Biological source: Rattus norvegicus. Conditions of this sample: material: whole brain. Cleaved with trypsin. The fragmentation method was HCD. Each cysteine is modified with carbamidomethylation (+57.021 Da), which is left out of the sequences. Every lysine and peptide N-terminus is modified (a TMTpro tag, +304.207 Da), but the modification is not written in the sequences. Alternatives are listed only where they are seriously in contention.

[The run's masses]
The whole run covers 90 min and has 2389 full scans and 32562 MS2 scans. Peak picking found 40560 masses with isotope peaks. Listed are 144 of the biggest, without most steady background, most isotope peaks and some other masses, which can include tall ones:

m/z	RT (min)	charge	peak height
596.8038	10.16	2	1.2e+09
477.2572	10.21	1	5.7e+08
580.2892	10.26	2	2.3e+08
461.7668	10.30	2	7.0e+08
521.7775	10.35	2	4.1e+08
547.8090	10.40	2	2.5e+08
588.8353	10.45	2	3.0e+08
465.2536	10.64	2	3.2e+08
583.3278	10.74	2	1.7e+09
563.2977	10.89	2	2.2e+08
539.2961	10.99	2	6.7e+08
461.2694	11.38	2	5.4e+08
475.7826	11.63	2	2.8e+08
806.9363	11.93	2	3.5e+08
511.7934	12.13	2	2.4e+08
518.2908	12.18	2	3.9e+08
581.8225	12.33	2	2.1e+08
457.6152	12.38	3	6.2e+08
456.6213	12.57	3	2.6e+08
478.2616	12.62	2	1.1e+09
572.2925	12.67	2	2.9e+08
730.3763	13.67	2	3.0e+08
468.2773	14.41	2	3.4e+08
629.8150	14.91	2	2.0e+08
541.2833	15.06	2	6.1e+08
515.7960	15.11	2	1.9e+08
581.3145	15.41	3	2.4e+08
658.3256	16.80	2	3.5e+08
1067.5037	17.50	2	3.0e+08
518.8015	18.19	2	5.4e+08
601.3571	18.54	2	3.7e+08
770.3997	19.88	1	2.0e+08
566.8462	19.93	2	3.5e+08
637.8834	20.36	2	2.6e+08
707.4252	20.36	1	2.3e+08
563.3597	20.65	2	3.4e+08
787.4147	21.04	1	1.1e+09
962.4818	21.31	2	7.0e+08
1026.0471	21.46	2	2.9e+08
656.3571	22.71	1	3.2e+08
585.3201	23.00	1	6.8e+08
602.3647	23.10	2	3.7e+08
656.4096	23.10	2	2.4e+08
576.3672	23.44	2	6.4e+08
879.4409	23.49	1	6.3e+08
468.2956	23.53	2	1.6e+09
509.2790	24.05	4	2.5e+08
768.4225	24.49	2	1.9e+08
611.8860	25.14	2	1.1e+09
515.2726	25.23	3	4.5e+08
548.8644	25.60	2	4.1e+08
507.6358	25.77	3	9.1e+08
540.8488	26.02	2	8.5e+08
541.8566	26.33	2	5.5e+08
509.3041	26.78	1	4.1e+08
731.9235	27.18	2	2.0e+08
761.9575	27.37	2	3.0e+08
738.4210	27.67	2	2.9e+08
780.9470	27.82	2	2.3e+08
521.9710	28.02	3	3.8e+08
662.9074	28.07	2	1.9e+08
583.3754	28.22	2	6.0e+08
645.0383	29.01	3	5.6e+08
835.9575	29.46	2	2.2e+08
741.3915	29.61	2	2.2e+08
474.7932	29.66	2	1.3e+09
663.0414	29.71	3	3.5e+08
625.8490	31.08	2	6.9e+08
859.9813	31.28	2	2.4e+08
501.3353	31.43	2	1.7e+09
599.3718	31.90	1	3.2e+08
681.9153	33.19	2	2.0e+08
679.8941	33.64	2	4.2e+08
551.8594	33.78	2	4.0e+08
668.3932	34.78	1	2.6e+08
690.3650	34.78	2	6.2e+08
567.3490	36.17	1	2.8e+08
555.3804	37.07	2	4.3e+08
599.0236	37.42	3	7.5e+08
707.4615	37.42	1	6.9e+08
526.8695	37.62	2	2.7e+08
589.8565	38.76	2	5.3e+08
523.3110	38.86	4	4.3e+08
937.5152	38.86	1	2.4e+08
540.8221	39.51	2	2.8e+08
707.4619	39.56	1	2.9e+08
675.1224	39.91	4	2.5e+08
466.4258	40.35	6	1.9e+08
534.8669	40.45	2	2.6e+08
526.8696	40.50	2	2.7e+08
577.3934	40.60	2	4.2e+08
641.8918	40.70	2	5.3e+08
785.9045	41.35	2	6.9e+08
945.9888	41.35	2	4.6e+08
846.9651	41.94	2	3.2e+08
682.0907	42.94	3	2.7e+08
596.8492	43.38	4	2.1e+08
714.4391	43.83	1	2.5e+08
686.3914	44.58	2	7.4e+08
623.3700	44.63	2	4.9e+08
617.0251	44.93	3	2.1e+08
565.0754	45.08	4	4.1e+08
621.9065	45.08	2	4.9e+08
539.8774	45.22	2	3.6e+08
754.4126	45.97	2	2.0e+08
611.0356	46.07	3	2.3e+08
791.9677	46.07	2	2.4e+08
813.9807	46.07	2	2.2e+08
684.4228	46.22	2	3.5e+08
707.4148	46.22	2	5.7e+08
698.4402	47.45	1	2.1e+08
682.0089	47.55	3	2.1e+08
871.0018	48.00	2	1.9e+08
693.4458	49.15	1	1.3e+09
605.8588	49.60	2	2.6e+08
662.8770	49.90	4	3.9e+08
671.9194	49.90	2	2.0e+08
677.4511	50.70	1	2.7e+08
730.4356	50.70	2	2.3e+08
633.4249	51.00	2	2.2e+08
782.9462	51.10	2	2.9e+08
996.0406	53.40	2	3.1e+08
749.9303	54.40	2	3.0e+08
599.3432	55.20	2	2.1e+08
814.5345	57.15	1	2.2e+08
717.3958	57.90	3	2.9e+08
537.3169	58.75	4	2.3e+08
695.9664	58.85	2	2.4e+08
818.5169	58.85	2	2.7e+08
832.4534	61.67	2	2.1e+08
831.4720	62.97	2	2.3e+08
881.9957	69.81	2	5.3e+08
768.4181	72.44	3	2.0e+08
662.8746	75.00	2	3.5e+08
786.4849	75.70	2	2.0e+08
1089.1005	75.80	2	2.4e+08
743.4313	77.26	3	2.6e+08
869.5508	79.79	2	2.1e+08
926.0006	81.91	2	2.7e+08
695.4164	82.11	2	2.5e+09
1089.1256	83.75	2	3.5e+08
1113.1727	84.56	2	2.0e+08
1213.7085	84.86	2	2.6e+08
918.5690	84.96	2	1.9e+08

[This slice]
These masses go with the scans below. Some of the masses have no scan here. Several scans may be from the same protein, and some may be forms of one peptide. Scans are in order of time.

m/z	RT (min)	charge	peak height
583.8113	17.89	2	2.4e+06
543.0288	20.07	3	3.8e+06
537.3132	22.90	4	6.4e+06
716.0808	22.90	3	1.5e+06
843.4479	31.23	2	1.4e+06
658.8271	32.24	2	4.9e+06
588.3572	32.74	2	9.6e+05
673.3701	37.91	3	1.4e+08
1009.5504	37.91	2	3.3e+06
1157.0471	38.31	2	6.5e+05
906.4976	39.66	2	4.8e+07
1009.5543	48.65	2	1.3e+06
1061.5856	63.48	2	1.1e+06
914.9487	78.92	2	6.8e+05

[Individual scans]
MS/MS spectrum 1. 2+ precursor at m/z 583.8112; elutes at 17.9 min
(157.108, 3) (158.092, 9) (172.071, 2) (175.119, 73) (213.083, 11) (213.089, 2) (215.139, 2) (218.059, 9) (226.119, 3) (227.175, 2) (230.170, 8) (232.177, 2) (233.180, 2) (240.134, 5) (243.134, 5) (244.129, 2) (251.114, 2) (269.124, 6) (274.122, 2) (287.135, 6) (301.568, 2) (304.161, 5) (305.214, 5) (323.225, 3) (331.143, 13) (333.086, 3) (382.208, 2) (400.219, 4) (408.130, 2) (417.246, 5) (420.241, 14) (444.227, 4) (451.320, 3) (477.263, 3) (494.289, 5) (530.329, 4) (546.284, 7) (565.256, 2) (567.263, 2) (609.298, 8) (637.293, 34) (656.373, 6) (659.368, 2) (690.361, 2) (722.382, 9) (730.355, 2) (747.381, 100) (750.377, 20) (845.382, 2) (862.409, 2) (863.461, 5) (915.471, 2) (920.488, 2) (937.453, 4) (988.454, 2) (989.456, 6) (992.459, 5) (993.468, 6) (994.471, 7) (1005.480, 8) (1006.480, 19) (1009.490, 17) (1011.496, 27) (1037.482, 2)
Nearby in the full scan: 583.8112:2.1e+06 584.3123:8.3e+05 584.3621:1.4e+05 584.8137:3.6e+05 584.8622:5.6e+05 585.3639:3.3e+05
Candidate: DGCIIER
Match probability: 99%
Source protein: ATP-binding cassette sub-family B member 6 (Abcb6, O70595)
Peak annotations:
(157.108, 3)(y1-H2O) (158.092, 9)(y1-NH3) (172.071, 2)(?) (175.119, 73)(y1) (213.083, 11)(?) (213.089, 2)(?) (215.139, 2)(internal-IE-CO) (218.059, 9)(internal-GC) (226.119, 3)(?) (227.175, 2)(internal-II) (230.170, 8)(?) (232.177, 2)(?) (233.180, 2)(?) (240.134, 5)(?) (243.134, 5)(internal-IE) (244.129, 2)(?) (251.114, 2)(?) (269.124, 6)(?) (274.122, 2)(internal-CI) (287.135, 6)(y2-NH3) (301.568, 2)(?) (304.161, 5)(y2) (305.214, 5)(tag ion) (323.225, 3)(?) (331.143, 13)(internal-GCI) (333.086, 3)(?) (382.208, 2)(?) (400.219, 4)(y3-NH3) (408.130, 2)(?) (417.246, 5)(y3) (420.241, 14)(b1) (444.227, 4)(internal-GCII) (451.320, 3)(?) (477.263, 3)(b2) (494.289, 5)(?) (530.329, 4)(y4) (546.284, 7)(?) (565.256, 2)(?) (567.263, 2)(?) (609.298, 8)(a3) (637.293, 34)(b3) (656.373, 6)(?) (659.368, 2)(?) (690.361, 2)(y5) (722.382, 9)(a4) (730.355, 2)(y6-NH3) (747.381, 100)(y6) (750.377, 20)(b4) (845.382, 2)(?) (862.409, 2)(?) (863.461, 5)(b5) (915.471, 2)(?) (920.488, 2)(?) (937.453, 4)(?) (988.454, 2)(?) (989.456, 6)(?) (992.459, 5)(?) (993.468, 6)(?) (994.471, 7)(?) (1005.480, 8)(?) (1006.480, 19)(?) (1009.490, 17)(?) (1011.496, 27)(?) (1037.482, 2)(?)

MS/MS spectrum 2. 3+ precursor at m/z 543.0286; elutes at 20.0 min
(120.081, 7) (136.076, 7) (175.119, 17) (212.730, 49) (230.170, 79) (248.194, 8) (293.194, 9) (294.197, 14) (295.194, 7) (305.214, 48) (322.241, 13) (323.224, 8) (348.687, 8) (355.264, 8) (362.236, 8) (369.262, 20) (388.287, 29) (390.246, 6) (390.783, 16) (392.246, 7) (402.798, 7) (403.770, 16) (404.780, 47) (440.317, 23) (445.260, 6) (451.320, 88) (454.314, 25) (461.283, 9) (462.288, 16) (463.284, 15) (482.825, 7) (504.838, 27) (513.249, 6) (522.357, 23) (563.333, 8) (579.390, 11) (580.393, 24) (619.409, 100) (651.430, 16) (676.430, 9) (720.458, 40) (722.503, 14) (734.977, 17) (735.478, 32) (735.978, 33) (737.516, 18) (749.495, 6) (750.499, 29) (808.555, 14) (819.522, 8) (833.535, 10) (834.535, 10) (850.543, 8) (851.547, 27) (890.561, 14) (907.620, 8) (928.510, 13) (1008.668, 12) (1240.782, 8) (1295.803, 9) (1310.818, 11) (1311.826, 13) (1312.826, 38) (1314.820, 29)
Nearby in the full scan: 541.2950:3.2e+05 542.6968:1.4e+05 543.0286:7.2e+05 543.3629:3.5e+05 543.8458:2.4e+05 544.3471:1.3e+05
Candidate: KAVTPAK
Match probability: 99%
Source protein: Nucleolin (Ncl, P13383)
Peak annotations:
(120.081, 7)(?) (136.076, 7)(?) (175.119, 17)(?) (212.730, 49)(?) (230.170, 79)(?) (248.194, 8)(?) (293.194, 9)(?) (294.197, 14)(?) (295.194, 7)(?) (305.214, 48)(tag ion) (322.241, 13)(?) (323.224, 8)(?) (348.687, 8)(?) (355.264, 8)(?) (362.236, 8)(?) (369.262, 20)(b1^2) (388.287, 29)(?) (390.246, 6)(?) (390.783, 16)(?) (392.246, 7)(?) (402.798, 7)(?) (403.770, 16)(?) (404.780, 47)(b2^2) (440.317, 23)(?) (445.260, 6)(?) (451.320, 88)(y1) (454.314, 25)(b3^2) (461.283, 9)(?) (462.288, 16)(?) (463.284, 15)(?) (482.825, 7)(?) (504.838, 27)(b4^2) (513.249, 6)(?) (522.357, 23)(y2) (563.333, 8)(?) (579.390, 11)(?) (580.393, 24)(?) (619.409, 100)(y3) (651.430, 16)(?) (676.430, 9)(?) (720.458, 40)(y4) (722.503, 14)(?) (734.977, 17)(?) (735.478, 32)(?) (735.978, 33)(?) (737.516, 18)(b1) (749.495, 6)(?) (750.499, 29)(?) (808.555, 14)(b2) (819.522, 8)(y5) (833.535, 10)(?) (834.535, 10)(?) (850.543, 8)(?) (851.547, 27)(?) (890.561, 14)(y6) (907.620, 8)(b3) (928.510, 13)(?) (1008.668, 12)(b4) (1240.782, 8)(?) (1295.803, 9)(?) (1310.818, 11)(?) (1311.826, 13)(?) (1312.826, 38)(?) (1314.820, 29)(?)

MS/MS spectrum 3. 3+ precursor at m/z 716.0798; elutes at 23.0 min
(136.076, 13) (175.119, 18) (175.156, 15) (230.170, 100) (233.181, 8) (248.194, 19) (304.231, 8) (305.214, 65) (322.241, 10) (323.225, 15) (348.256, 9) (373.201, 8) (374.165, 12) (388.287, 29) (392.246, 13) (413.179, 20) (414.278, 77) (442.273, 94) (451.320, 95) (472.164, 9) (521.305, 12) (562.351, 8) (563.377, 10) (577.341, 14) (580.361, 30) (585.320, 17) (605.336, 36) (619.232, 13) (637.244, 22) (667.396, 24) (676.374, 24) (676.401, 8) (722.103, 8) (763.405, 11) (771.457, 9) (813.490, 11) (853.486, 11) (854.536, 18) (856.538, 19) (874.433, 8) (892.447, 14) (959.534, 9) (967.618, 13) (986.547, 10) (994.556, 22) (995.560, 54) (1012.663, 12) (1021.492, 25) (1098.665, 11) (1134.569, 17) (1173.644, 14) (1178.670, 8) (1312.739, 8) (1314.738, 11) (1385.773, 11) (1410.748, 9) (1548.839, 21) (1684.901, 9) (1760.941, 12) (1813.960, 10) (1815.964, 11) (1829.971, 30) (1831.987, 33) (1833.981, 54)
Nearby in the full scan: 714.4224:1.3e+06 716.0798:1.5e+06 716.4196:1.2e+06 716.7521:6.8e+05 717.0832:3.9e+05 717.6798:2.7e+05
Candidate: HYASEEIKEK
Match probability: 99%
Source protein: Spectrin beta chain (Sptbn1, A6JQC5)
Peak annotations:
(136.076, 13)(Y immonium) (175.119, 18)(?) (175.156, 15)(?) (230.170, 100)(?) (233.181, 8)(?) (248.194, 19)(?) (304.231, 8)(?) (305.214, 65)(tag ion) (322.241, 10)(?) (323.225, 15)(?) (348.256, 9)(?) (373.201, 8)(b4-H2O^2) (374.165, 12)(?) (388.287, 29)(?) (392.246, 13)(?) (413.179, 20)(?) (414.278, 77)(a1) (442.273, 94)(b1) (451.320, 95)(y1) (472.164, 9)(?) (521.305, 12)(?) (562.351, 8)(y2-H2O) (563.377, 10)(y4^2) (577.341, 14)(a2) (580.361, 30)(y2) (585.320, 17)(?) (605.336, 36)(b2) (619.232, 13)(?) (637.244, 22)(?) (667.396, 24)(?) (676.374, 24)(b3) (676.401, 8)(?) (722.103, 8)(?) (763.405, 11)(b4) (771.457, 9)(y8^2) (813.490, 11)(?) (853.486, 11)(?) (854.536, 18)(?) (856.538, 19)(?) (874.433, 8)(b5-H2O) (892.447, 14)(b5) (959.534, 9)(?) (967.618, 13)(?) (986.547, 10)(?) (994.556, 22)(?) (995.560, 54)(?) (1012.663, 12)(y3) (1021.492, 25)(b6) (1098.665, 11)(?) (1134.569, 17)(b7) (1173.644, 14)(?) (1178.670, 8)(?) (1312.739, 8)(?) (1314.738, 11)(?) (1385.773, 11)(?) (1410.748, 9)(?) (1548.839, 21)(?) (1684.901, 9)(?) (1760.941, 12)(?) (1813.960, 10)(?) (1815.964, 11)(?) (1829.971, 30)(?) (1831.987, 33)(?) (1833.981, 54)(?)

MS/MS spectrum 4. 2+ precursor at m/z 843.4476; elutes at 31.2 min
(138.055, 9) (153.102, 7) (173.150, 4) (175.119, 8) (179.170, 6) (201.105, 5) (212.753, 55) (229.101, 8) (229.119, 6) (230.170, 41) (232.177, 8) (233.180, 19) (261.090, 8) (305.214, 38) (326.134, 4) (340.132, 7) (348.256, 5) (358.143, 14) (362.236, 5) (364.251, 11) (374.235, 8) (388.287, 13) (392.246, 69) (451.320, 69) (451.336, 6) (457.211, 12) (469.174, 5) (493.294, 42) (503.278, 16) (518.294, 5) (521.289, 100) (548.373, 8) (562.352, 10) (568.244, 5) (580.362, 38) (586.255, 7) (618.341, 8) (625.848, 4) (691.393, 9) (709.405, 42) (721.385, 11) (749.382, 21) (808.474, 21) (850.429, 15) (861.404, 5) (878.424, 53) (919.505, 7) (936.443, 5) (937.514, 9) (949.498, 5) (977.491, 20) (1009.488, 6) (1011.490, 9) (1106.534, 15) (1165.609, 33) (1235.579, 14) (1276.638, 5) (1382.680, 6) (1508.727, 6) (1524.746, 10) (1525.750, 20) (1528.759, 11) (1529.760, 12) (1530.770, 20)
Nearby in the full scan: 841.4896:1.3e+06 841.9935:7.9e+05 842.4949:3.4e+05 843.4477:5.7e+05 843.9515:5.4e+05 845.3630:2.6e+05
Candidate: SEPMEVEEK
Match probability: 99%
Source protein: Histone lysine acetyltransferase CREBBP (Crebbp, Q6JHU9)
Peak annotations:
(138.055, 9)(?) (153.102, 7)(?) (173.150, 4)(?) (175.119, 8)(?) (179.170, 6)(?) (201.105, 5)(internal-PM-CO) (212.753, 55)(?) (229.101, 8)(internal-PM) (229.119, 6)(internal-EV) (230.170, 41)(?) (232.177, 8)(?) (233.180, 19)(?) (261.090, 8)(internal-ME) (305.214, 38)(tag ion) (326.134, 4)(?) (340.132, 7)(internal-EPM-H2O) (348.256, 5)(?) (358.143, 14)(internal-EPM) (362.236, 5)(?) (364.251, 11)(a1) (374.235, 8)(?) (388.287, 13)(?) (392.246, 69)(b1) (451.320, 69)(y1) (451.336, 6)(?) (457.211, 12)(internal-PMEV) (469.174, 5)(?) (493.294, 42)(a2) (503.278, 16)(b2-H2O) (518.294, 5)(?) (521.289, 100)(b2) (548.373, 8)(?) (562.352, 10)(y2-H2O) (568.244, 5)(?) (580.362, 38)(y2) (586.255, 7)(internal-PMEVE) (618.341, 8)(b3) (625.848, 4)(?) (691.393, 9)(y3-H2O) (709.405, 42)(y3) (721.385, 11)(a4) (749.382, 21)(b4) (808.474, 21)(y4) (850.429, 15)(a5) (861.404, 5)(?) (878.424, 53)(b5) (919.505, 7)(y5-H2O) (936.443, 5)(?) (937.514, 9)(y5) (949.498, 5)(a6) (977.491, 20)(b6) (1009.488, 6)(?) (1011.490, 9)(?) (1106.534, 15)(b7) (1165.609, 33)(y7) (1235.579, 14)(b8) (1276.638, 5)(y8-H2O) (1382.680, 6)(?) (1508.727, 6)(?) (1524.746, 10)(?) (1525.750, 20)(?) (1528.759, 11)(?) (1529.760, 12)(?) (1530.770, 20)(?)

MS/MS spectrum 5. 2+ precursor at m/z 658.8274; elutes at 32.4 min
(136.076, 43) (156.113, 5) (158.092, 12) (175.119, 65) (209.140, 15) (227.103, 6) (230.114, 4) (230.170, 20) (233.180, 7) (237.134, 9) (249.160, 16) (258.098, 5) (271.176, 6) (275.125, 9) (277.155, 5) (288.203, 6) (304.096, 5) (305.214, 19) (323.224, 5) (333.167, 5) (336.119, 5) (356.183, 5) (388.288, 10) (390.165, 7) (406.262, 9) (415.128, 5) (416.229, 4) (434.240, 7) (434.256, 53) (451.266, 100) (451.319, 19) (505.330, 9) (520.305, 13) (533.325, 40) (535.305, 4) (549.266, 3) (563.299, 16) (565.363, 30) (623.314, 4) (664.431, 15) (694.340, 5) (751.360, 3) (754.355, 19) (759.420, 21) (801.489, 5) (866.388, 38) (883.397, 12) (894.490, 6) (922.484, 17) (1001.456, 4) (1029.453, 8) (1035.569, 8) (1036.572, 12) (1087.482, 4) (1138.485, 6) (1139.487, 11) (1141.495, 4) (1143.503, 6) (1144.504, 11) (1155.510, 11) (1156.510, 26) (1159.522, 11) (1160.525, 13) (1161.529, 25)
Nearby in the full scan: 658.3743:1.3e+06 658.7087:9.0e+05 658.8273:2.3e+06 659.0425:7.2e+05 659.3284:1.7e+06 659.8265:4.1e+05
Candidate: EEMGDYIR
Match probability: 99%
Source protein: Coiled-coil domain-containing protein 93 (Ccdc93, Q5BJT7)
Peak annotations:
(136.076, 43)(Y immonium) (156.113, 5)(?) (158.092, 12)(y1-NH3) (175.119, 65)(y1) (209.140, 15)(?) (227.103, 6)(?) (230.114, 4)(?) (230.170, 20)(?) (233.180, 7)(?) (237.134, 9)(?) (249.160, 16)(internal-YI-CO) (258.098, 5)(?) (271.176, 6)(y2-NH3) (275.125, 9)(?) (277.155, 5)(internal-YI) (288.203, 6)(y2) (304.096, 5)(internal-MGD) (305.214, 19)(tag ion) (323.224, 5)(?) (333.167, 5)(?) (336.119, 5)(internal-GDY) (356.183, 5)(?) (388.288, 10)(?) (390.165, 7)(?) (406.262, 9)(a1) (415.128, 5)(?) (416.229, 4)(?) (434.240, 7)(y3-NH3) (434.256, 53)(b1) (451.266, 100)(y3) (451.319, 19)(?) (505.330, 9)(?) (520.305, 13)(?) (533.325, 40)(?) (535.305, 4)(a2) (549.266, 3)(y4-NH3) (563.299, 16)(b2) (565.363, 30)(?) (623.314, 4)(y5) (664.431, 15)(?) (694.340, 5)(b3) (751.360, 3)(b4) (754.355, 19)(y6) (759.420, 21)(?) (801.489, 5)(?) (866.388, 38)(b5) (883.397, 12)(y7) (894.490, 6)(?) (922.484, 17)(?) (1001.456, 4)(a6) (1029.453, 8)(b6) (1035.569, 8)(?) (1036.572, 12)(?) (1087.482, 4)(?) (1138.485, 6)(?) (1139.487, 11)(?) (1141.495, 4)(?) (1143.503, 6)(?) (1144.504, 11)(?) (1155.510, 11)(?) (1156.510, 26)(?) (1159.522, 11)(?) (1160.525, 13)(?) (1161.529, 25)(?)
Likely interfering peptide: EVPEYLHHVNK (3+, m/z 658.37): 451.319 = y1; 533.325 = b2; 565.363 = y2; 664.431 = y3; 759.420 = b4; 801.489 = y4; 922.484 = b5; 1035.569 = b6

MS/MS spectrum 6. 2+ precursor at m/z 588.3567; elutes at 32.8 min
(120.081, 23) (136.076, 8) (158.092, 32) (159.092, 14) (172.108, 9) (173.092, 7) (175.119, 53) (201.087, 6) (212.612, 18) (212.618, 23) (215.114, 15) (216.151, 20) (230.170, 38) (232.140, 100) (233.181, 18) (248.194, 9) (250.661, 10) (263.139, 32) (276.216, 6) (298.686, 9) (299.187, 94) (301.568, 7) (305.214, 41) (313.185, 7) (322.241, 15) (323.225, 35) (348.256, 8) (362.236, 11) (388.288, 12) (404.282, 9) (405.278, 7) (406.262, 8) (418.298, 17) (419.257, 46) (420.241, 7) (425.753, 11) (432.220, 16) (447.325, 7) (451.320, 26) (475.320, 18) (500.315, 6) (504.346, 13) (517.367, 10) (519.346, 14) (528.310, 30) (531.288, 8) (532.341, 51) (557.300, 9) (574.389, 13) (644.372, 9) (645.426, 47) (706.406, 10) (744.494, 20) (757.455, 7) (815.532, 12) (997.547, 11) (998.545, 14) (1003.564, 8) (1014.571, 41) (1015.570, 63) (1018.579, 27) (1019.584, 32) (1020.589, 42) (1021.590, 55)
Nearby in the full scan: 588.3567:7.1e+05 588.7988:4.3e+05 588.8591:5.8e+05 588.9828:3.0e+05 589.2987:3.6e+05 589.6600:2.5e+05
Candidate: NILVAEGR
Match probability: 95%
Source protein: Proto-oncogene tyrosine-protein kinase receptor Ret (Ret, G3V9H8)
Peak annotations:
(120.081, 23)(?) (136.076, 8)(?) (158.092, 32)(y1-NH3) (159.092, 14)(?) (172.108, 9)(?) (173.092, 7)(?) (175.119, 53)(y1) (201.087, 6)(?) (212.612, 18)(?) (212.618, 23)(?) (215.114, 15)(y2-NH3) (216.151, 20)(?) (230.170, 38)(?) (232.140, 100)(y2) (233.181, 18)(?) (248.194, 9)(?) (250.661, 10)(?) (263.139, 32)(?) (276.216, 6)(?) (298.686, 9)(?) (299.187, 94)(?) (301.568, 7)(?) (305.214, 41)(tag ion) (313.185, 7)(?) (322.241, 15)(?) (323.225, 35)(?) (348.256, 8)(?) (362.236, 11)(?) (388.288, 12)(?) (404.282, 9)(?) (405.278, 7)(?) (406.262, 8)(?) (418.298, 17)(?) (419.257, 46)(b1) (420.241, 7)(?) (425.753, 11)(?) (432.220, 16)(y4) (447.325, 7)(?) (451.320, 26)(?) (475.320, 18)(?) (500.315, 6)(?) (504.346, 13)(a2) (517.367, 10)(?) (519.346, 14)(?) (528.310, 30)(?) (531.288, 8)(y5) (532.341, 51)(b2) (557.300, 9)(?) (574.389, 13)(?) (644.372, 9)(y6) (645.426, 47)(b3) (706.406, 10)(?) (744.494, 20)(b4) (757.455, 7)(y7) (815.532, 12)(b5) (997.547, 11)(?) (998.545, 14)(?) (1003.564, 8)(?) (1014.571, 41)(?) (1015.570, 63)(?) (1018.579, 27)(?) (1019.584, 32)(?) (1020.589, 42)(?) (1021.590, 55)(?)

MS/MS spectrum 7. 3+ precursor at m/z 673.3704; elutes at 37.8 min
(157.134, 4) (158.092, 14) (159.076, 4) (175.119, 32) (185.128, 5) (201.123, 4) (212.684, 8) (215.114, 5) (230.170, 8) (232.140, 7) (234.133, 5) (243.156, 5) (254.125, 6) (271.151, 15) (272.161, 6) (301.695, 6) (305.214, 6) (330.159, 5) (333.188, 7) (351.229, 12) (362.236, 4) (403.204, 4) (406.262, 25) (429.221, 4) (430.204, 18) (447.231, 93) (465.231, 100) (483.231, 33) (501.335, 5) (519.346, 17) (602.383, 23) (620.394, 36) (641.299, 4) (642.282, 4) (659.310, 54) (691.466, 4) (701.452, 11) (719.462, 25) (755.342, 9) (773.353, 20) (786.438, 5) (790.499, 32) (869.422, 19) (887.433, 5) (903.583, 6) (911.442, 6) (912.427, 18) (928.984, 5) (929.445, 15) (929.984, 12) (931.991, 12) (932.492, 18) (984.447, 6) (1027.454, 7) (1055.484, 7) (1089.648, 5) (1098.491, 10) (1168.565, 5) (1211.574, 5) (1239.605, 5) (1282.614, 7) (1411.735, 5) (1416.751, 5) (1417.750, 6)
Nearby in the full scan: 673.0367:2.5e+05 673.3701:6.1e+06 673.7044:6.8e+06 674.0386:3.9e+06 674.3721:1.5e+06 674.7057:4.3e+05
Candidate: TITVALADGGRPDNTGR
Match probability: 99%
Source protein: Alanine--tRNA ligase, cytoplasmic (Aars1, P50475)
Peak annotations:
(157.134, 4)(internal-AL-CO) (158.092, 14)(y1-NH3) (159.076, 4)(internal-TG) (175.119, 32)(y1) (185.128, 5)(internal-AL) (201.123, 4)(internal-TV) (212.684, 8)(?) (215.114, 5)(y2-NH3) (230.170, 8)(?) (232.140, 7)(y2) (234.133, 5)(?) (243.156, 5)(?) (254.125, 6)(?) (271.151, 15)(internal-GGR) (272.161, 6)(internal-TVA) (301.695, 6)(?) (305.214, 6)(tag ion) (330.159, 5)(y6^2) (333.188, 7)(y3) (351.229, 12)(?) (362.236, 4)(?) (403.204, 4)(?) (406.262, 25)(b1) (429.221, 4)(y4-H2O) (430.204, 18)(y4-NH3) (447.231, 93)(y4) (465.231, 100)(y9^2) (483.231, 33)(internal-RPDN) (501.335, 5)(b2-H2O) (519.346, 17)(b2) (602.383, 23)(b3-H2O) (620.394, 36)(b3) (641.299, 4)(y6-H2O) (642.282, 4)(y6-NH3) (659.310, 54)(y6) (691.466, 4)(a4) (701.452, 11)(b4-H2O) (719.462, 25)(b4) (755.342, 9)(?) (773.353, 20)(?) (786.438, 5)(b13^2) (790.499, 32)(b5) (869.422, 19)(?) (887.433, 5)(?) (903.583, 6)(b6) (911.442, 6)(y9-H2O) (912.427, 18)(y9-NH3) (928.984, 5)(?) (929.445, 15)(?) (929.984, 12)(?) (931.991, 12)(?) (932.492, 18)(?) (984.447, 6)(?) (1027.454, 7)(y10-NH3) (1055.484, 7)(?) (1089.648, 5)(b8) (1098.491, 10)(y11-NH3) (1168.565, 5)(?) (1211.574, 5)(y12-NH3) (1239.605, 5)(?) (1282.614, 7)(y13-NH3) (1411.735, 5)(?) (1416.751, 5)(?) (1417.750, 6)(?)

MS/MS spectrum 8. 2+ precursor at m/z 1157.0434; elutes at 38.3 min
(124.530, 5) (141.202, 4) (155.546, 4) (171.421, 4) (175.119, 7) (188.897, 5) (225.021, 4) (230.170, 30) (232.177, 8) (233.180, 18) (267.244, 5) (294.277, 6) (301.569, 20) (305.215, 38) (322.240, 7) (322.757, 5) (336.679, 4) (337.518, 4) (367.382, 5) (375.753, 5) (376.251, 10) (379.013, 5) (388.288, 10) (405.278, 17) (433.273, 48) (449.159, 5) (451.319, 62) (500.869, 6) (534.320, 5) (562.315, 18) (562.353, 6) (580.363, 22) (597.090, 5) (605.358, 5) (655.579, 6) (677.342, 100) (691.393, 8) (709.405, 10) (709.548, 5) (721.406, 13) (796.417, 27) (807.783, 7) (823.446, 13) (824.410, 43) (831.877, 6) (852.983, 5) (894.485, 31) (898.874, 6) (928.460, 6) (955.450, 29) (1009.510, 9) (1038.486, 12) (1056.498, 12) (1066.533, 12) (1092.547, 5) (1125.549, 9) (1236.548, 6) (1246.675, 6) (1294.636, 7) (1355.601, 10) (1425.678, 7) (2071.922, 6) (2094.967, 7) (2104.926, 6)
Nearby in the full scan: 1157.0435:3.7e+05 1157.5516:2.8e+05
Candidate: QEDFMTTM(ox)DANEEK
Match probability: 99%
Source protein: Spectrin beta chain (Sptbn1, A6JQC5)
Peak annotations:
(124.530, 5)(?) (141.202, 4)(?) (155.546, 4)(?) (171.421, 4)(?) (175.119, 7)(?) (188.897, 5)(?) (225.021, 4)(?) (230.170, 30)(?) (232.177, 8)(?) (233.180, 18)(?) (267.244, 5)(?) (294.277, 6)(?) (301.569, 20)(?) (305.215, 38)(tag ion) (322.240, 7)(?) (322.757, 5)(?) (336.679, 4)(?) (337.518, 4)(?) (367.382, 5)(?) (375.753, 5)(?) (376.251, 10)(?) (379.013, 5)(?) (388.288, 10)(?) (405.278, 17)(a1) (433.273, 48)(b1) (449.159, 5)(?) (451.319, 62)(y1) (500.869, 6)(?) (534.320, 5)(a2) (562.315, 18)(b2) (562.353, 6)(y2-H2O) (580.363, 22)(y2) (597.090, 5)(?) (605.358, 5)(?) (655.579, 6)(?) (677.342, 100)(b3) (691.393, 8)(y3-H2O) (709.405, 10)(y3) (709.548, 5)(?) (721.406, 13)(?) (796.417, 27)(a4) (807.783, 7)(?) (823.446, 13)(y4) (824.410, 43)(b4) (831.877, 6)(?) (852.983, 5)(?) (894.485, 31)(y5) (898.874, 6)(?) (928.460, 6)(?) (955.450, 29)(b5) (1009.510, 9)(y6) (1038.486, 12)(b6-H2O) (1056.498, 12)(b6) (1066.533, 12)(?) (1092.547, 5)(y7-CH4SO) (1125.549, 9)(?) (1236.548, 6)(?) (1246.675, 6)(?) (1294.636, 7)(y9-CH4SO) (1355.601, 10)(b9-CH4SO) (1425.678, 7)(y10-CH4SO) (2071.922, 6)(?) (2094.967, 7)(?) (2104.926, 6)(?)

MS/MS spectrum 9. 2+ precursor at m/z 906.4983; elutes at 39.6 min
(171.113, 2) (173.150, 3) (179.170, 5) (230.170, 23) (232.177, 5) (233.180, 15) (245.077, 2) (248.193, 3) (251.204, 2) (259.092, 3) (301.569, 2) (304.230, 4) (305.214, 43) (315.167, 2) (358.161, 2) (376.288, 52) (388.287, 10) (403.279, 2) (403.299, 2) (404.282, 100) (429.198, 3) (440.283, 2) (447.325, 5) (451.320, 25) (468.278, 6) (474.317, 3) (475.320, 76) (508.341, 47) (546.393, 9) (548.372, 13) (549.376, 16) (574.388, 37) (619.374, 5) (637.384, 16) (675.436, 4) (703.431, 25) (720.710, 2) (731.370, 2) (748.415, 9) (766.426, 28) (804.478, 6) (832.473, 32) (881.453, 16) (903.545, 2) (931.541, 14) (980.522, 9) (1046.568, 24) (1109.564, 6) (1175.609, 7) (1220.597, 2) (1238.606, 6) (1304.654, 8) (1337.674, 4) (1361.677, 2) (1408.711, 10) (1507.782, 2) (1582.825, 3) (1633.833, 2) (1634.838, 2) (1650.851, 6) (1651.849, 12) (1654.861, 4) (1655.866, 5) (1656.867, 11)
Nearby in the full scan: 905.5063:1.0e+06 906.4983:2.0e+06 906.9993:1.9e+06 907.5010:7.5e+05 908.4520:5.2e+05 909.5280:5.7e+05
Candidate: VAVEEVDEEGK
Match probability: 99%
Source protein: Prelamin-A/C (Lmna, P48679)
Peak annotations:
(171.113, 2)(internal-AV) (173.150, 3)(?) (179.170, 5)(?) (230.170, 23)(?) (232.177, 5)(?) (233.180, 15)(?) (245.077, 2)(internal-DE) (248.193, 3)(?) (251.204, 2)(?) (259.092, 3)(internal-EE) (301.569, 2)(?) (304.230, 4)(?) (305.214, 43)(tag ion) (315.167, 2)(?) (358.161, 2)(internal-VEE) (376.288, 52)(a1) (388.287, 10)(?) (403.279, 2)(?) (403.299, 2)(?) (404.282, 100)(b1) (429.198, 3)(internal-AVEE) (440.283, 2)(?) (447.325, 5)(a2) (451.320, 25)(y1) (468.278, 6)(?) (474.317, 3)(?) (475.320, 76)(b2) (508.341, 47)(y2) (546.393, 9)(a3) (548.372, 13)(?) (549.376, 16)(?) (574.388, 37)(b3) (619.374, 5)(y3-H2O) (637.384, 16)(y3) (675.436, 4)(a4) (703.431, 25)(b4) (720.710, 2)(?) (731.370, 2)(?) (748.415, 9)(y4-H2O) (766.426, 28)(y4) (804.478, 6)(a5) (832.473, 32)(b5) (881.453, 16)(y5) (903.545, 2)(a6) (931.541, 14)(b6) (980.522, 9)(y6) (1046.568, 24)(b7) (1109.564, 6)(y7) (1175.609, 7)(b8) (1220.597, 2)(y8-H2O) (1238.606, 6)(y8) (1304.654, 8)(b9) (1337.674, 4)(y9) (1361.677, 2)(b10) (1408.711, 10)(y10) (1507.782, 2)(?) (1582.825, 3)(?) (1633.833, 2)(?) (1634.838, 2)(?) (1650.851, 6)(?) (1651.849, 12)(?) (1654.861, 4)(?) (1655.866, 5)(?) (1656.867, 11)(?)

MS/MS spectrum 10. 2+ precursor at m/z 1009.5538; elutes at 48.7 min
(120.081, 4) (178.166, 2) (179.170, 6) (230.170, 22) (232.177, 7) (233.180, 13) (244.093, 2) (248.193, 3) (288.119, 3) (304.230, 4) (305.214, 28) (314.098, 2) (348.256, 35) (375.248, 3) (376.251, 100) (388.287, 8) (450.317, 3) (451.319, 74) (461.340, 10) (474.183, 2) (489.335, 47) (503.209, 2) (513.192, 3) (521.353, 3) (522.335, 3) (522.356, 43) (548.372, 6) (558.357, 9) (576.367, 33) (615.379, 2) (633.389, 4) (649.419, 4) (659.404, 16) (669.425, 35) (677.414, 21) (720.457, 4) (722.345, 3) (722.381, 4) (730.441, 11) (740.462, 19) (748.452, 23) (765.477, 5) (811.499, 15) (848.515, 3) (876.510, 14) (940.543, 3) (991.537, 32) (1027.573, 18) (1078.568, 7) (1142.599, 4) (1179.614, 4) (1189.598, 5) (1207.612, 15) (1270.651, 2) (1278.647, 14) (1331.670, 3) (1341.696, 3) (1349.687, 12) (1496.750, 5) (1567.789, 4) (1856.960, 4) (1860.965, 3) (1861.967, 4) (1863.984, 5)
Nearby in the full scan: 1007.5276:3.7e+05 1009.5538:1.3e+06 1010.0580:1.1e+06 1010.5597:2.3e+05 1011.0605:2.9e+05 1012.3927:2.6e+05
Candidate: ALSTAQDSEAAFAK
Match probability: 99%
Source protein: Telomeric repeat-binding factor (Terf2, D3ZJF7)
Peak annotations:
(120.081, 4)(F immonium) (178.166, 2)(?) (179.170, 6)(?) (230.170, 22)(?) (232.177, 7)(?) (233.180, 13)(?) (244.093, 2)(internal-QD) (248.193, 3)(?) (288.119, 3)(internal-SEA) (304.230, 4)(?) (305.214, 28)(tag ion) (314.098, 2)(?) (348.256, 35)(a1) (375.248, 3)(?) (376.251, 100)(b1) (388.287, 8)(?) (450.317, 3)(?) (451.319, 74)(y1) (461.340, 10)(a2) (474.183, 2)(?) (489.335, 47)(b2) (503.209, 2)(?) (513.192, 3)(?) (521.353, 3)(?) (522.335, 3)(?) (522.356, 43)(y2) (548.372, 6)(a3) (558.357, 9)(b3-H2O) (576.367, 33)(b3) (615.379, 2)(?) (633.389, 4)(?) (649.419, 4)(a4) (659.404, 16)(b4-H2O) (669.425, 35)(y3) (677.414, 21)(b4) (720.457, 4)(a5) (722.345, 3)(?) (722.381, 4)(?) (730.441, 11)(b5-H2O) (740.462, 19)(y4) (748.452, 23)(b5) (765.477, 5)(?) (811.499, 15)(y5) (848.515, 3)(a6) (876.510, 14)(b6) (940.543, 3)(y6) (991.537, 32)(b7) (1027.573, 18)(y7) (1078.568, 7)(b8) (1142.599, 4)(y8) (1179.614, 4)(a9) (1189.598, 5)(b9-H2O) (1207.612, 15)(b9) (1270.651, 2)(y9) (1278.647, 14)(b10) (1331.670, 3)(b11-H2O) (1341.696, 3)(y10) (1349.687, 12)(b11) (1496.750, 5)(b12) (1567.789, 4)(b13) (1856.960, 4)(?) (1860.965, 3)(?) (1861.967, 4)(?) (1863.984, 5)(?)

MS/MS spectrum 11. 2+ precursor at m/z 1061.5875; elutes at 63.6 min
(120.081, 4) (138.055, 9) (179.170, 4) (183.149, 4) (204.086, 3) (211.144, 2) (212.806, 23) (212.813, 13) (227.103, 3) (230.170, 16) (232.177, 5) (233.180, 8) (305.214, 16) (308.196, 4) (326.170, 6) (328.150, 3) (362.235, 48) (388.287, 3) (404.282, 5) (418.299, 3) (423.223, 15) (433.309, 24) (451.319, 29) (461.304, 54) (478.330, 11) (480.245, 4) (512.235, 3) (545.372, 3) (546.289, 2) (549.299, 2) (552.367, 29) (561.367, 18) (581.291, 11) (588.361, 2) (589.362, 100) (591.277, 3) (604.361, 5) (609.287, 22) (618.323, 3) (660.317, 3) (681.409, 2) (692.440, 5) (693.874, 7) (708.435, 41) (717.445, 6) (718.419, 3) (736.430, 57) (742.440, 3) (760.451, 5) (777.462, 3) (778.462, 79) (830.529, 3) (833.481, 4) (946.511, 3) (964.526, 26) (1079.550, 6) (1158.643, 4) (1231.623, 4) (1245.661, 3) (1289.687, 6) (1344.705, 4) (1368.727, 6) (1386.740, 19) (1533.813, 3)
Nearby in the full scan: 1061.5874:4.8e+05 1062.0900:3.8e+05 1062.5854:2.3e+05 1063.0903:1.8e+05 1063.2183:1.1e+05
Candidate: GVQFPPLDGEPETK
Match probability: 99%
Source protein: TOM1-like protein 1 (Tom1l1, F1LM81)
Peak annotations:
(120.081, 4)(F immonium) (138.055, 9)(?) (179.170, 4)(?) (183.149, 4)(internal-PL-CO) (204.086, 3)(?) (211.144, 2)(internal-PL) (212.806, 23)(?) (212.813, 13)(?) (227.103, 3)(internal-EP) (230.170, 16)(?) (232.177, 5)(?) (233.180, 8)(?) (305.214, 16)(tag ion) (308.196, 4)(internal-PPL) (326.170, 6)(internal-PLD) (328.150, 3)(internal-PET) (362.235, 48)(b1) (388.287, 3)(?) (404.282, 5)(?) (418.299, 3)(?) (423.223, 15)(internal-PPLD) (433.309, 24)(a2) (451.319, 29)(y1) (461.304, 54)(b2) (478.330, 11)(?) (480.245, 4)(internal-PPLDG) (512.235, 3)(internal-PLDGE) (545.372, 3)(?) (546.289, 2)(?) (549.299, 2)(?) (552.367, 29)(y2) (561.367, 18)(a3) (581.291, 11)(?) (588.361, 2)(?) (589.362, 100)(b3) (591.277, 3)(?) (604.361, 5)(?) (609.287, 22)(internal-PPLDGE) (618.323, 3)(?) (660.317, 3)(?) (681.409, 2)(y3) (692.440, 5)(?) (693.874, 7)(y10^2) (708.435, 41)(a4) (717.445, 6)(?) (718.419, 3)(b4-H2O) (736.430, 57)(b4) (742.440, 3)(?) (760.451, 5)(y4-H2O) (777.462, 3)(?) (778.462, 79)(y4) (830.529, 3)(?) (833.481, 4)(b5) (946.511, 3)(y6-H2O) (964.526, 26)(y6) (1079.550, 6)(y7) (1158.643, 4)(b8) (1231.623, 4)(?) (1245.661, 3)(?) (1289.687, 6)(y9) (1344.705, 4)(b10) (1368.727, 6)(y10-H2O) (1386.740, 19)(y10) (1533.813, 3)(y11)

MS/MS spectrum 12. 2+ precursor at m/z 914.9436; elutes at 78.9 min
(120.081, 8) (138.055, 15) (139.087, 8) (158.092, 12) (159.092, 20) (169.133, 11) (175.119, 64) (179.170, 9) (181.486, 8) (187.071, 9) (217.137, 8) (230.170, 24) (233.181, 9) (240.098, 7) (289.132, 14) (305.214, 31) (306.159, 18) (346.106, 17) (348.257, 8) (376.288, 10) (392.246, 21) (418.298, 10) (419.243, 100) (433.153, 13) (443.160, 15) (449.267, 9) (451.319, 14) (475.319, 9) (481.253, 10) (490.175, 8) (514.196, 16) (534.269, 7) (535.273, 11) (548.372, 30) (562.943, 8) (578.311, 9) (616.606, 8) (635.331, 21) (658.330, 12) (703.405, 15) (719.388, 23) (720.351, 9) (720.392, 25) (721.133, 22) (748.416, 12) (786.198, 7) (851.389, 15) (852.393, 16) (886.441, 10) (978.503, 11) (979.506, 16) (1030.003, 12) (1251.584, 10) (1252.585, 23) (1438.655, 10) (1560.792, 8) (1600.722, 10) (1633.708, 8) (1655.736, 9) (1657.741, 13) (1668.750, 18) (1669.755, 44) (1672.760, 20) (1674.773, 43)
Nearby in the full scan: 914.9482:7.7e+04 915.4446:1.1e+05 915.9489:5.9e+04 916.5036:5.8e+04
Candidate: SGEGITEMWDIMR
Match probability: 99%
Source protein: Metabolism of cobalamin associated A (Mmaa, A0ABK0LT57)
Peak annotations:
(120.081, 8)(?) (138.055, 15)(?) (139.087, 8)(?) (158.092, 12)(y1-NH3) (159.092, 20)(W immonium) (169.133, 11)(?) (175.119, 64)(y1) (179.170, 9)(?) (181.486, 8)(?) (187.071, 9)(?) (217.137, 8)(?) (230.170, 24)(?) (233.181, 9)(?) (240.098, 7)(?) (289.132, 14)(y2-NH3) (305.214, 31)(tag ion) (306.159, 18)(y2) (346.106, 17)(?) (348.257, 8)(?) (376.288, 10)(?) (392.246, 21)(b1) (418.298, 10)(?) (419.243, 100)(y3) (433.153, 13)(internal-MWD) (443.160, 15)(?) (449.267, 9)(b2) (451.319, 14)(?) (475.319, 9)(?) (481.253, 10)(?) (490.175, 8)(?) (514.196, 16)(?) (534.269, 7)(y4) (535.273, 11)(?) (548.372, 30)(?) (562.943, 8)(?) (578.311, 9)(b3) (616.606, 8)(?) (635.331, 21)(b4) (658.330, 12)(?) (703.405, 15)(?) (719.388, 23)(?) (720.351, 9)(y5) (720.392, 25)(?) (721.133, 22)(?) (748.416, 12)(b5) (786.198, 7)(?) (851.389, 15)(y6) (852.393, 16)(y6+i) (886.441, 10)(?) (978.503, 11)(b7) (979.506, 16)(?) (1030.003, 12)(?) (1251.584, 10)(y10) (1252.585, 23)(?) (1438.655, 10)(?) (1560.792, 8)(?) (1600.722, 10)(?) (1633.708, 8)(?) (1655.736, 9)(?) (1657.741, 13)(?) (1668.750, 18)(?) (1669.755, 44)(?) (1672.760, 20)(?) (1674.773, 43)(?)

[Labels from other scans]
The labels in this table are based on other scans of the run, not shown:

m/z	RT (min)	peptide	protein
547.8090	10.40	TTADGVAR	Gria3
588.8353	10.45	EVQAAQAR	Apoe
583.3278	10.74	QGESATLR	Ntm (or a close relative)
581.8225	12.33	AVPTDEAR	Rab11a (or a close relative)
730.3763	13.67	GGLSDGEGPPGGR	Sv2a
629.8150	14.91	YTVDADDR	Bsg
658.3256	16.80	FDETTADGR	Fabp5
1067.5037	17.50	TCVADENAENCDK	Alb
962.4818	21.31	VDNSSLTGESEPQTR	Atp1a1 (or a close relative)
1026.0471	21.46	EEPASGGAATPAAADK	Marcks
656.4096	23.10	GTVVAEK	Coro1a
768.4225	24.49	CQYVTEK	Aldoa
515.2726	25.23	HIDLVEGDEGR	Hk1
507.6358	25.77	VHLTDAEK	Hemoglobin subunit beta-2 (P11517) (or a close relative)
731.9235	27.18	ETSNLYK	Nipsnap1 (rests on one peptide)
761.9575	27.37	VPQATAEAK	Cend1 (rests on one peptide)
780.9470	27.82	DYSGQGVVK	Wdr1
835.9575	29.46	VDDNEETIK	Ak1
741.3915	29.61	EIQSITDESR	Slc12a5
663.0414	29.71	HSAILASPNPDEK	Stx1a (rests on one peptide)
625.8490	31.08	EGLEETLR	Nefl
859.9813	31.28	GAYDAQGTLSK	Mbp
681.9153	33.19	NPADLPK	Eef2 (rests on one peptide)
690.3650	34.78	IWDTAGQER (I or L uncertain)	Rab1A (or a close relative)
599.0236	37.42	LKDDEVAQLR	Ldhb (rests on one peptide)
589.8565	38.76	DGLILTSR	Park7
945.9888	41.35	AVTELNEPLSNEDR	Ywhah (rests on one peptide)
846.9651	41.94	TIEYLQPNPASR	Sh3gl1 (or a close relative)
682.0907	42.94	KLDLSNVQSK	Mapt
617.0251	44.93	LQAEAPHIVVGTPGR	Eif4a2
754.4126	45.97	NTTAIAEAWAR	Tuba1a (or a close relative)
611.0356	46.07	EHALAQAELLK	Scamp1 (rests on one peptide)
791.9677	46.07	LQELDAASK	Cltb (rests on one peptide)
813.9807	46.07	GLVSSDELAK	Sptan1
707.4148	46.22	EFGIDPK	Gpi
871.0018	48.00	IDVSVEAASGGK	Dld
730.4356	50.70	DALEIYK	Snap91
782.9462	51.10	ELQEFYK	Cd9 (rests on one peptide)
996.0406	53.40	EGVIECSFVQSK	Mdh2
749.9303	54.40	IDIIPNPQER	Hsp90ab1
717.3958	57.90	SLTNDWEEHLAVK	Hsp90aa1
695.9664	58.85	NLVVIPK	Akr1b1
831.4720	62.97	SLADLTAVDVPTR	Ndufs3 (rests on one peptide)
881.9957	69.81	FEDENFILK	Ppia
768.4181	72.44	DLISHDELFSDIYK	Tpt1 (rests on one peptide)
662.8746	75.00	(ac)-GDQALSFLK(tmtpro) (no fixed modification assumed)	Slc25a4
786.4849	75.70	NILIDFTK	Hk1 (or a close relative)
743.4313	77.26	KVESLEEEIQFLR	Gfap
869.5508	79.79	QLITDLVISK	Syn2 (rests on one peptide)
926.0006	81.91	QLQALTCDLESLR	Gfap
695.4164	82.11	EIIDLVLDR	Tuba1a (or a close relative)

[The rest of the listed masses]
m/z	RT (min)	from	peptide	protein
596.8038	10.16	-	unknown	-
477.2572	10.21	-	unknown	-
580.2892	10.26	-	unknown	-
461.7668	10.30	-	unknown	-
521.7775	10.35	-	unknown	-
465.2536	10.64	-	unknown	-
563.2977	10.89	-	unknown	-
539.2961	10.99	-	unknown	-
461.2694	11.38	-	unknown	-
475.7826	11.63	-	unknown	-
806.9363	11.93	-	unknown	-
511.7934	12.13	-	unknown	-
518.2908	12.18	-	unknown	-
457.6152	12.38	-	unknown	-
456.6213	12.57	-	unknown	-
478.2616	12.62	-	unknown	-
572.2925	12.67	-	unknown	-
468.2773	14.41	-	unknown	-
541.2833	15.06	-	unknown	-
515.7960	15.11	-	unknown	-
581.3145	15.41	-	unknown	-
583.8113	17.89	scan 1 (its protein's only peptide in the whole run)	DGCIIER	Abcb6 (rests on one peptide)
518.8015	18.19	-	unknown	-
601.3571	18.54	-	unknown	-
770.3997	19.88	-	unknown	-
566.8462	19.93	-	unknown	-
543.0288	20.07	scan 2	KAVTPAK	Ncl
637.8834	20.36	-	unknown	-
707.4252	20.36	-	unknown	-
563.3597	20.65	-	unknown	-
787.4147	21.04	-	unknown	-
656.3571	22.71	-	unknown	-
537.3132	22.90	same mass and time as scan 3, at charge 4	HYASEEIKEK	Sptbn1
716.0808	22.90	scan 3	HYASEEIKEK	Sptbn1
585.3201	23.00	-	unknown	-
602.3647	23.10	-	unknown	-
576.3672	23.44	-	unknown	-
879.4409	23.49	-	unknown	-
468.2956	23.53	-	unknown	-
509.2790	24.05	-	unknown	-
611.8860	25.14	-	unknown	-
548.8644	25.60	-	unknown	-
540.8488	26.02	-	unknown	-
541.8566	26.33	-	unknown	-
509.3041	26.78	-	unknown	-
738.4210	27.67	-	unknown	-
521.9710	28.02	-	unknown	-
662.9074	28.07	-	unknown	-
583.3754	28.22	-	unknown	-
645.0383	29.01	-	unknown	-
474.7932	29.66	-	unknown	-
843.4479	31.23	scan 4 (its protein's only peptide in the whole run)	SEPMEVEEK	Crebbp (rests on one peptide)
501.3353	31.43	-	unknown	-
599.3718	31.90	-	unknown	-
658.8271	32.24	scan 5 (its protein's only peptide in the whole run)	EEMGDYIR	Ccdc93 (rests on one peptide)
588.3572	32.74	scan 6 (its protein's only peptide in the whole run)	NILVAEGR	Ret (rests on one peptide)
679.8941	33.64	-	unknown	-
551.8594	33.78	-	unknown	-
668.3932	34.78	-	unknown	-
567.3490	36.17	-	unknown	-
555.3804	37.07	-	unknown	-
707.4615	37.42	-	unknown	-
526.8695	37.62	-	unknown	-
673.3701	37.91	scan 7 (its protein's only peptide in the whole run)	TITVALADGGRPDNTGR	Aars1 (rests on one peptide)
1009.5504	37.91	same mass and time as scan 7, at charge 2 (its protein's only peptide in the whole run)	TITVALADGGRPDNTGR	Aars1 (rests on one peptide)
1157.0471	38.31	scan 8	QEDFMTTM(ox)DANEEK	Sptbn1
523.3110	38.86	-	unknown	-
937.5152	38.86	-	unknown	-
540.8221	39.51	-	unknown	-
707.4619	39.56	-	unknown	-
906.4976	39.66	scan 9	VAVEEVDEEGK	Lmna
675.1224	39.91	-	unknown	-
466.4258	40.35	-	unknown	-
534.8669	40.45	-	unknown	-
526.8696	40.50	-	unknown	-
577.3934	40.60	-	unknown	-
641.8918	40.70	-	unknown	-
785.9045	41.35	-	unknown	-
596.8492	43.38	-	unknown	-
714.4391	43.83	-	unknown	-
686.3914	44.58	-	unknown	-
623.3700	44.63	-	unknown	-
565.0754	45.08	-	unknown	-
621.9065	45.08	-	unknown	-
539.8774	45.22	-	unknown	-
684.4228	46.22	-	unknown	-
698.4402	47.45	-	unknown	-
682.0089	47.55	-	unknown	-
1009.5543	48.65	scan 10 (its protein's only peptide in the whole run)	ALSTAQDSEAAFAK	Terf2 (rests on one peptide)
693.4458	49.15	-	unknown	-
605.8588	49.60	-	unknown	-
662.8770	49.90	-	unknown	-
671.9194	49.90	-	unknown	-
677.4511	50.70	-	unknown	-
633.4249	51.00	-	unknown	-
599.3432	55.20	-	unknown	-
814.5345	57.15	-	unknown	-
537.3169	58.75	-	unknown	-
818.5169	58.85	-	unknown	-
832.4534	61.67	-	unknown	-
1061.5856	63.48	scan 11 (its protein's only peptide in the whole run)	GVQFPPLDGEPETK	Tom1l1 (rests on one peptide)
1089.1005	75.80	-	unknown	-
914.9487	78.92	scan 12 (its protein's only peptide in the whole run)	SGEGITEMWDIMR	Mmaa (rests on one peptide)
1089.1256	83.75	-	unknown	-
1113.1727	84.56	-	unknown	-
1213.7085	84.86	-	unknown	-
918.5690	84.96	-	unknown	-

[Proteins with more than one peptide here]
- Scans 3 and 8: 2 peptides of Spectrin beta chain (Sptbn1, A6JQC5). These scans cover residues 1211-1224 and 1982-1991 of its 2363 residues.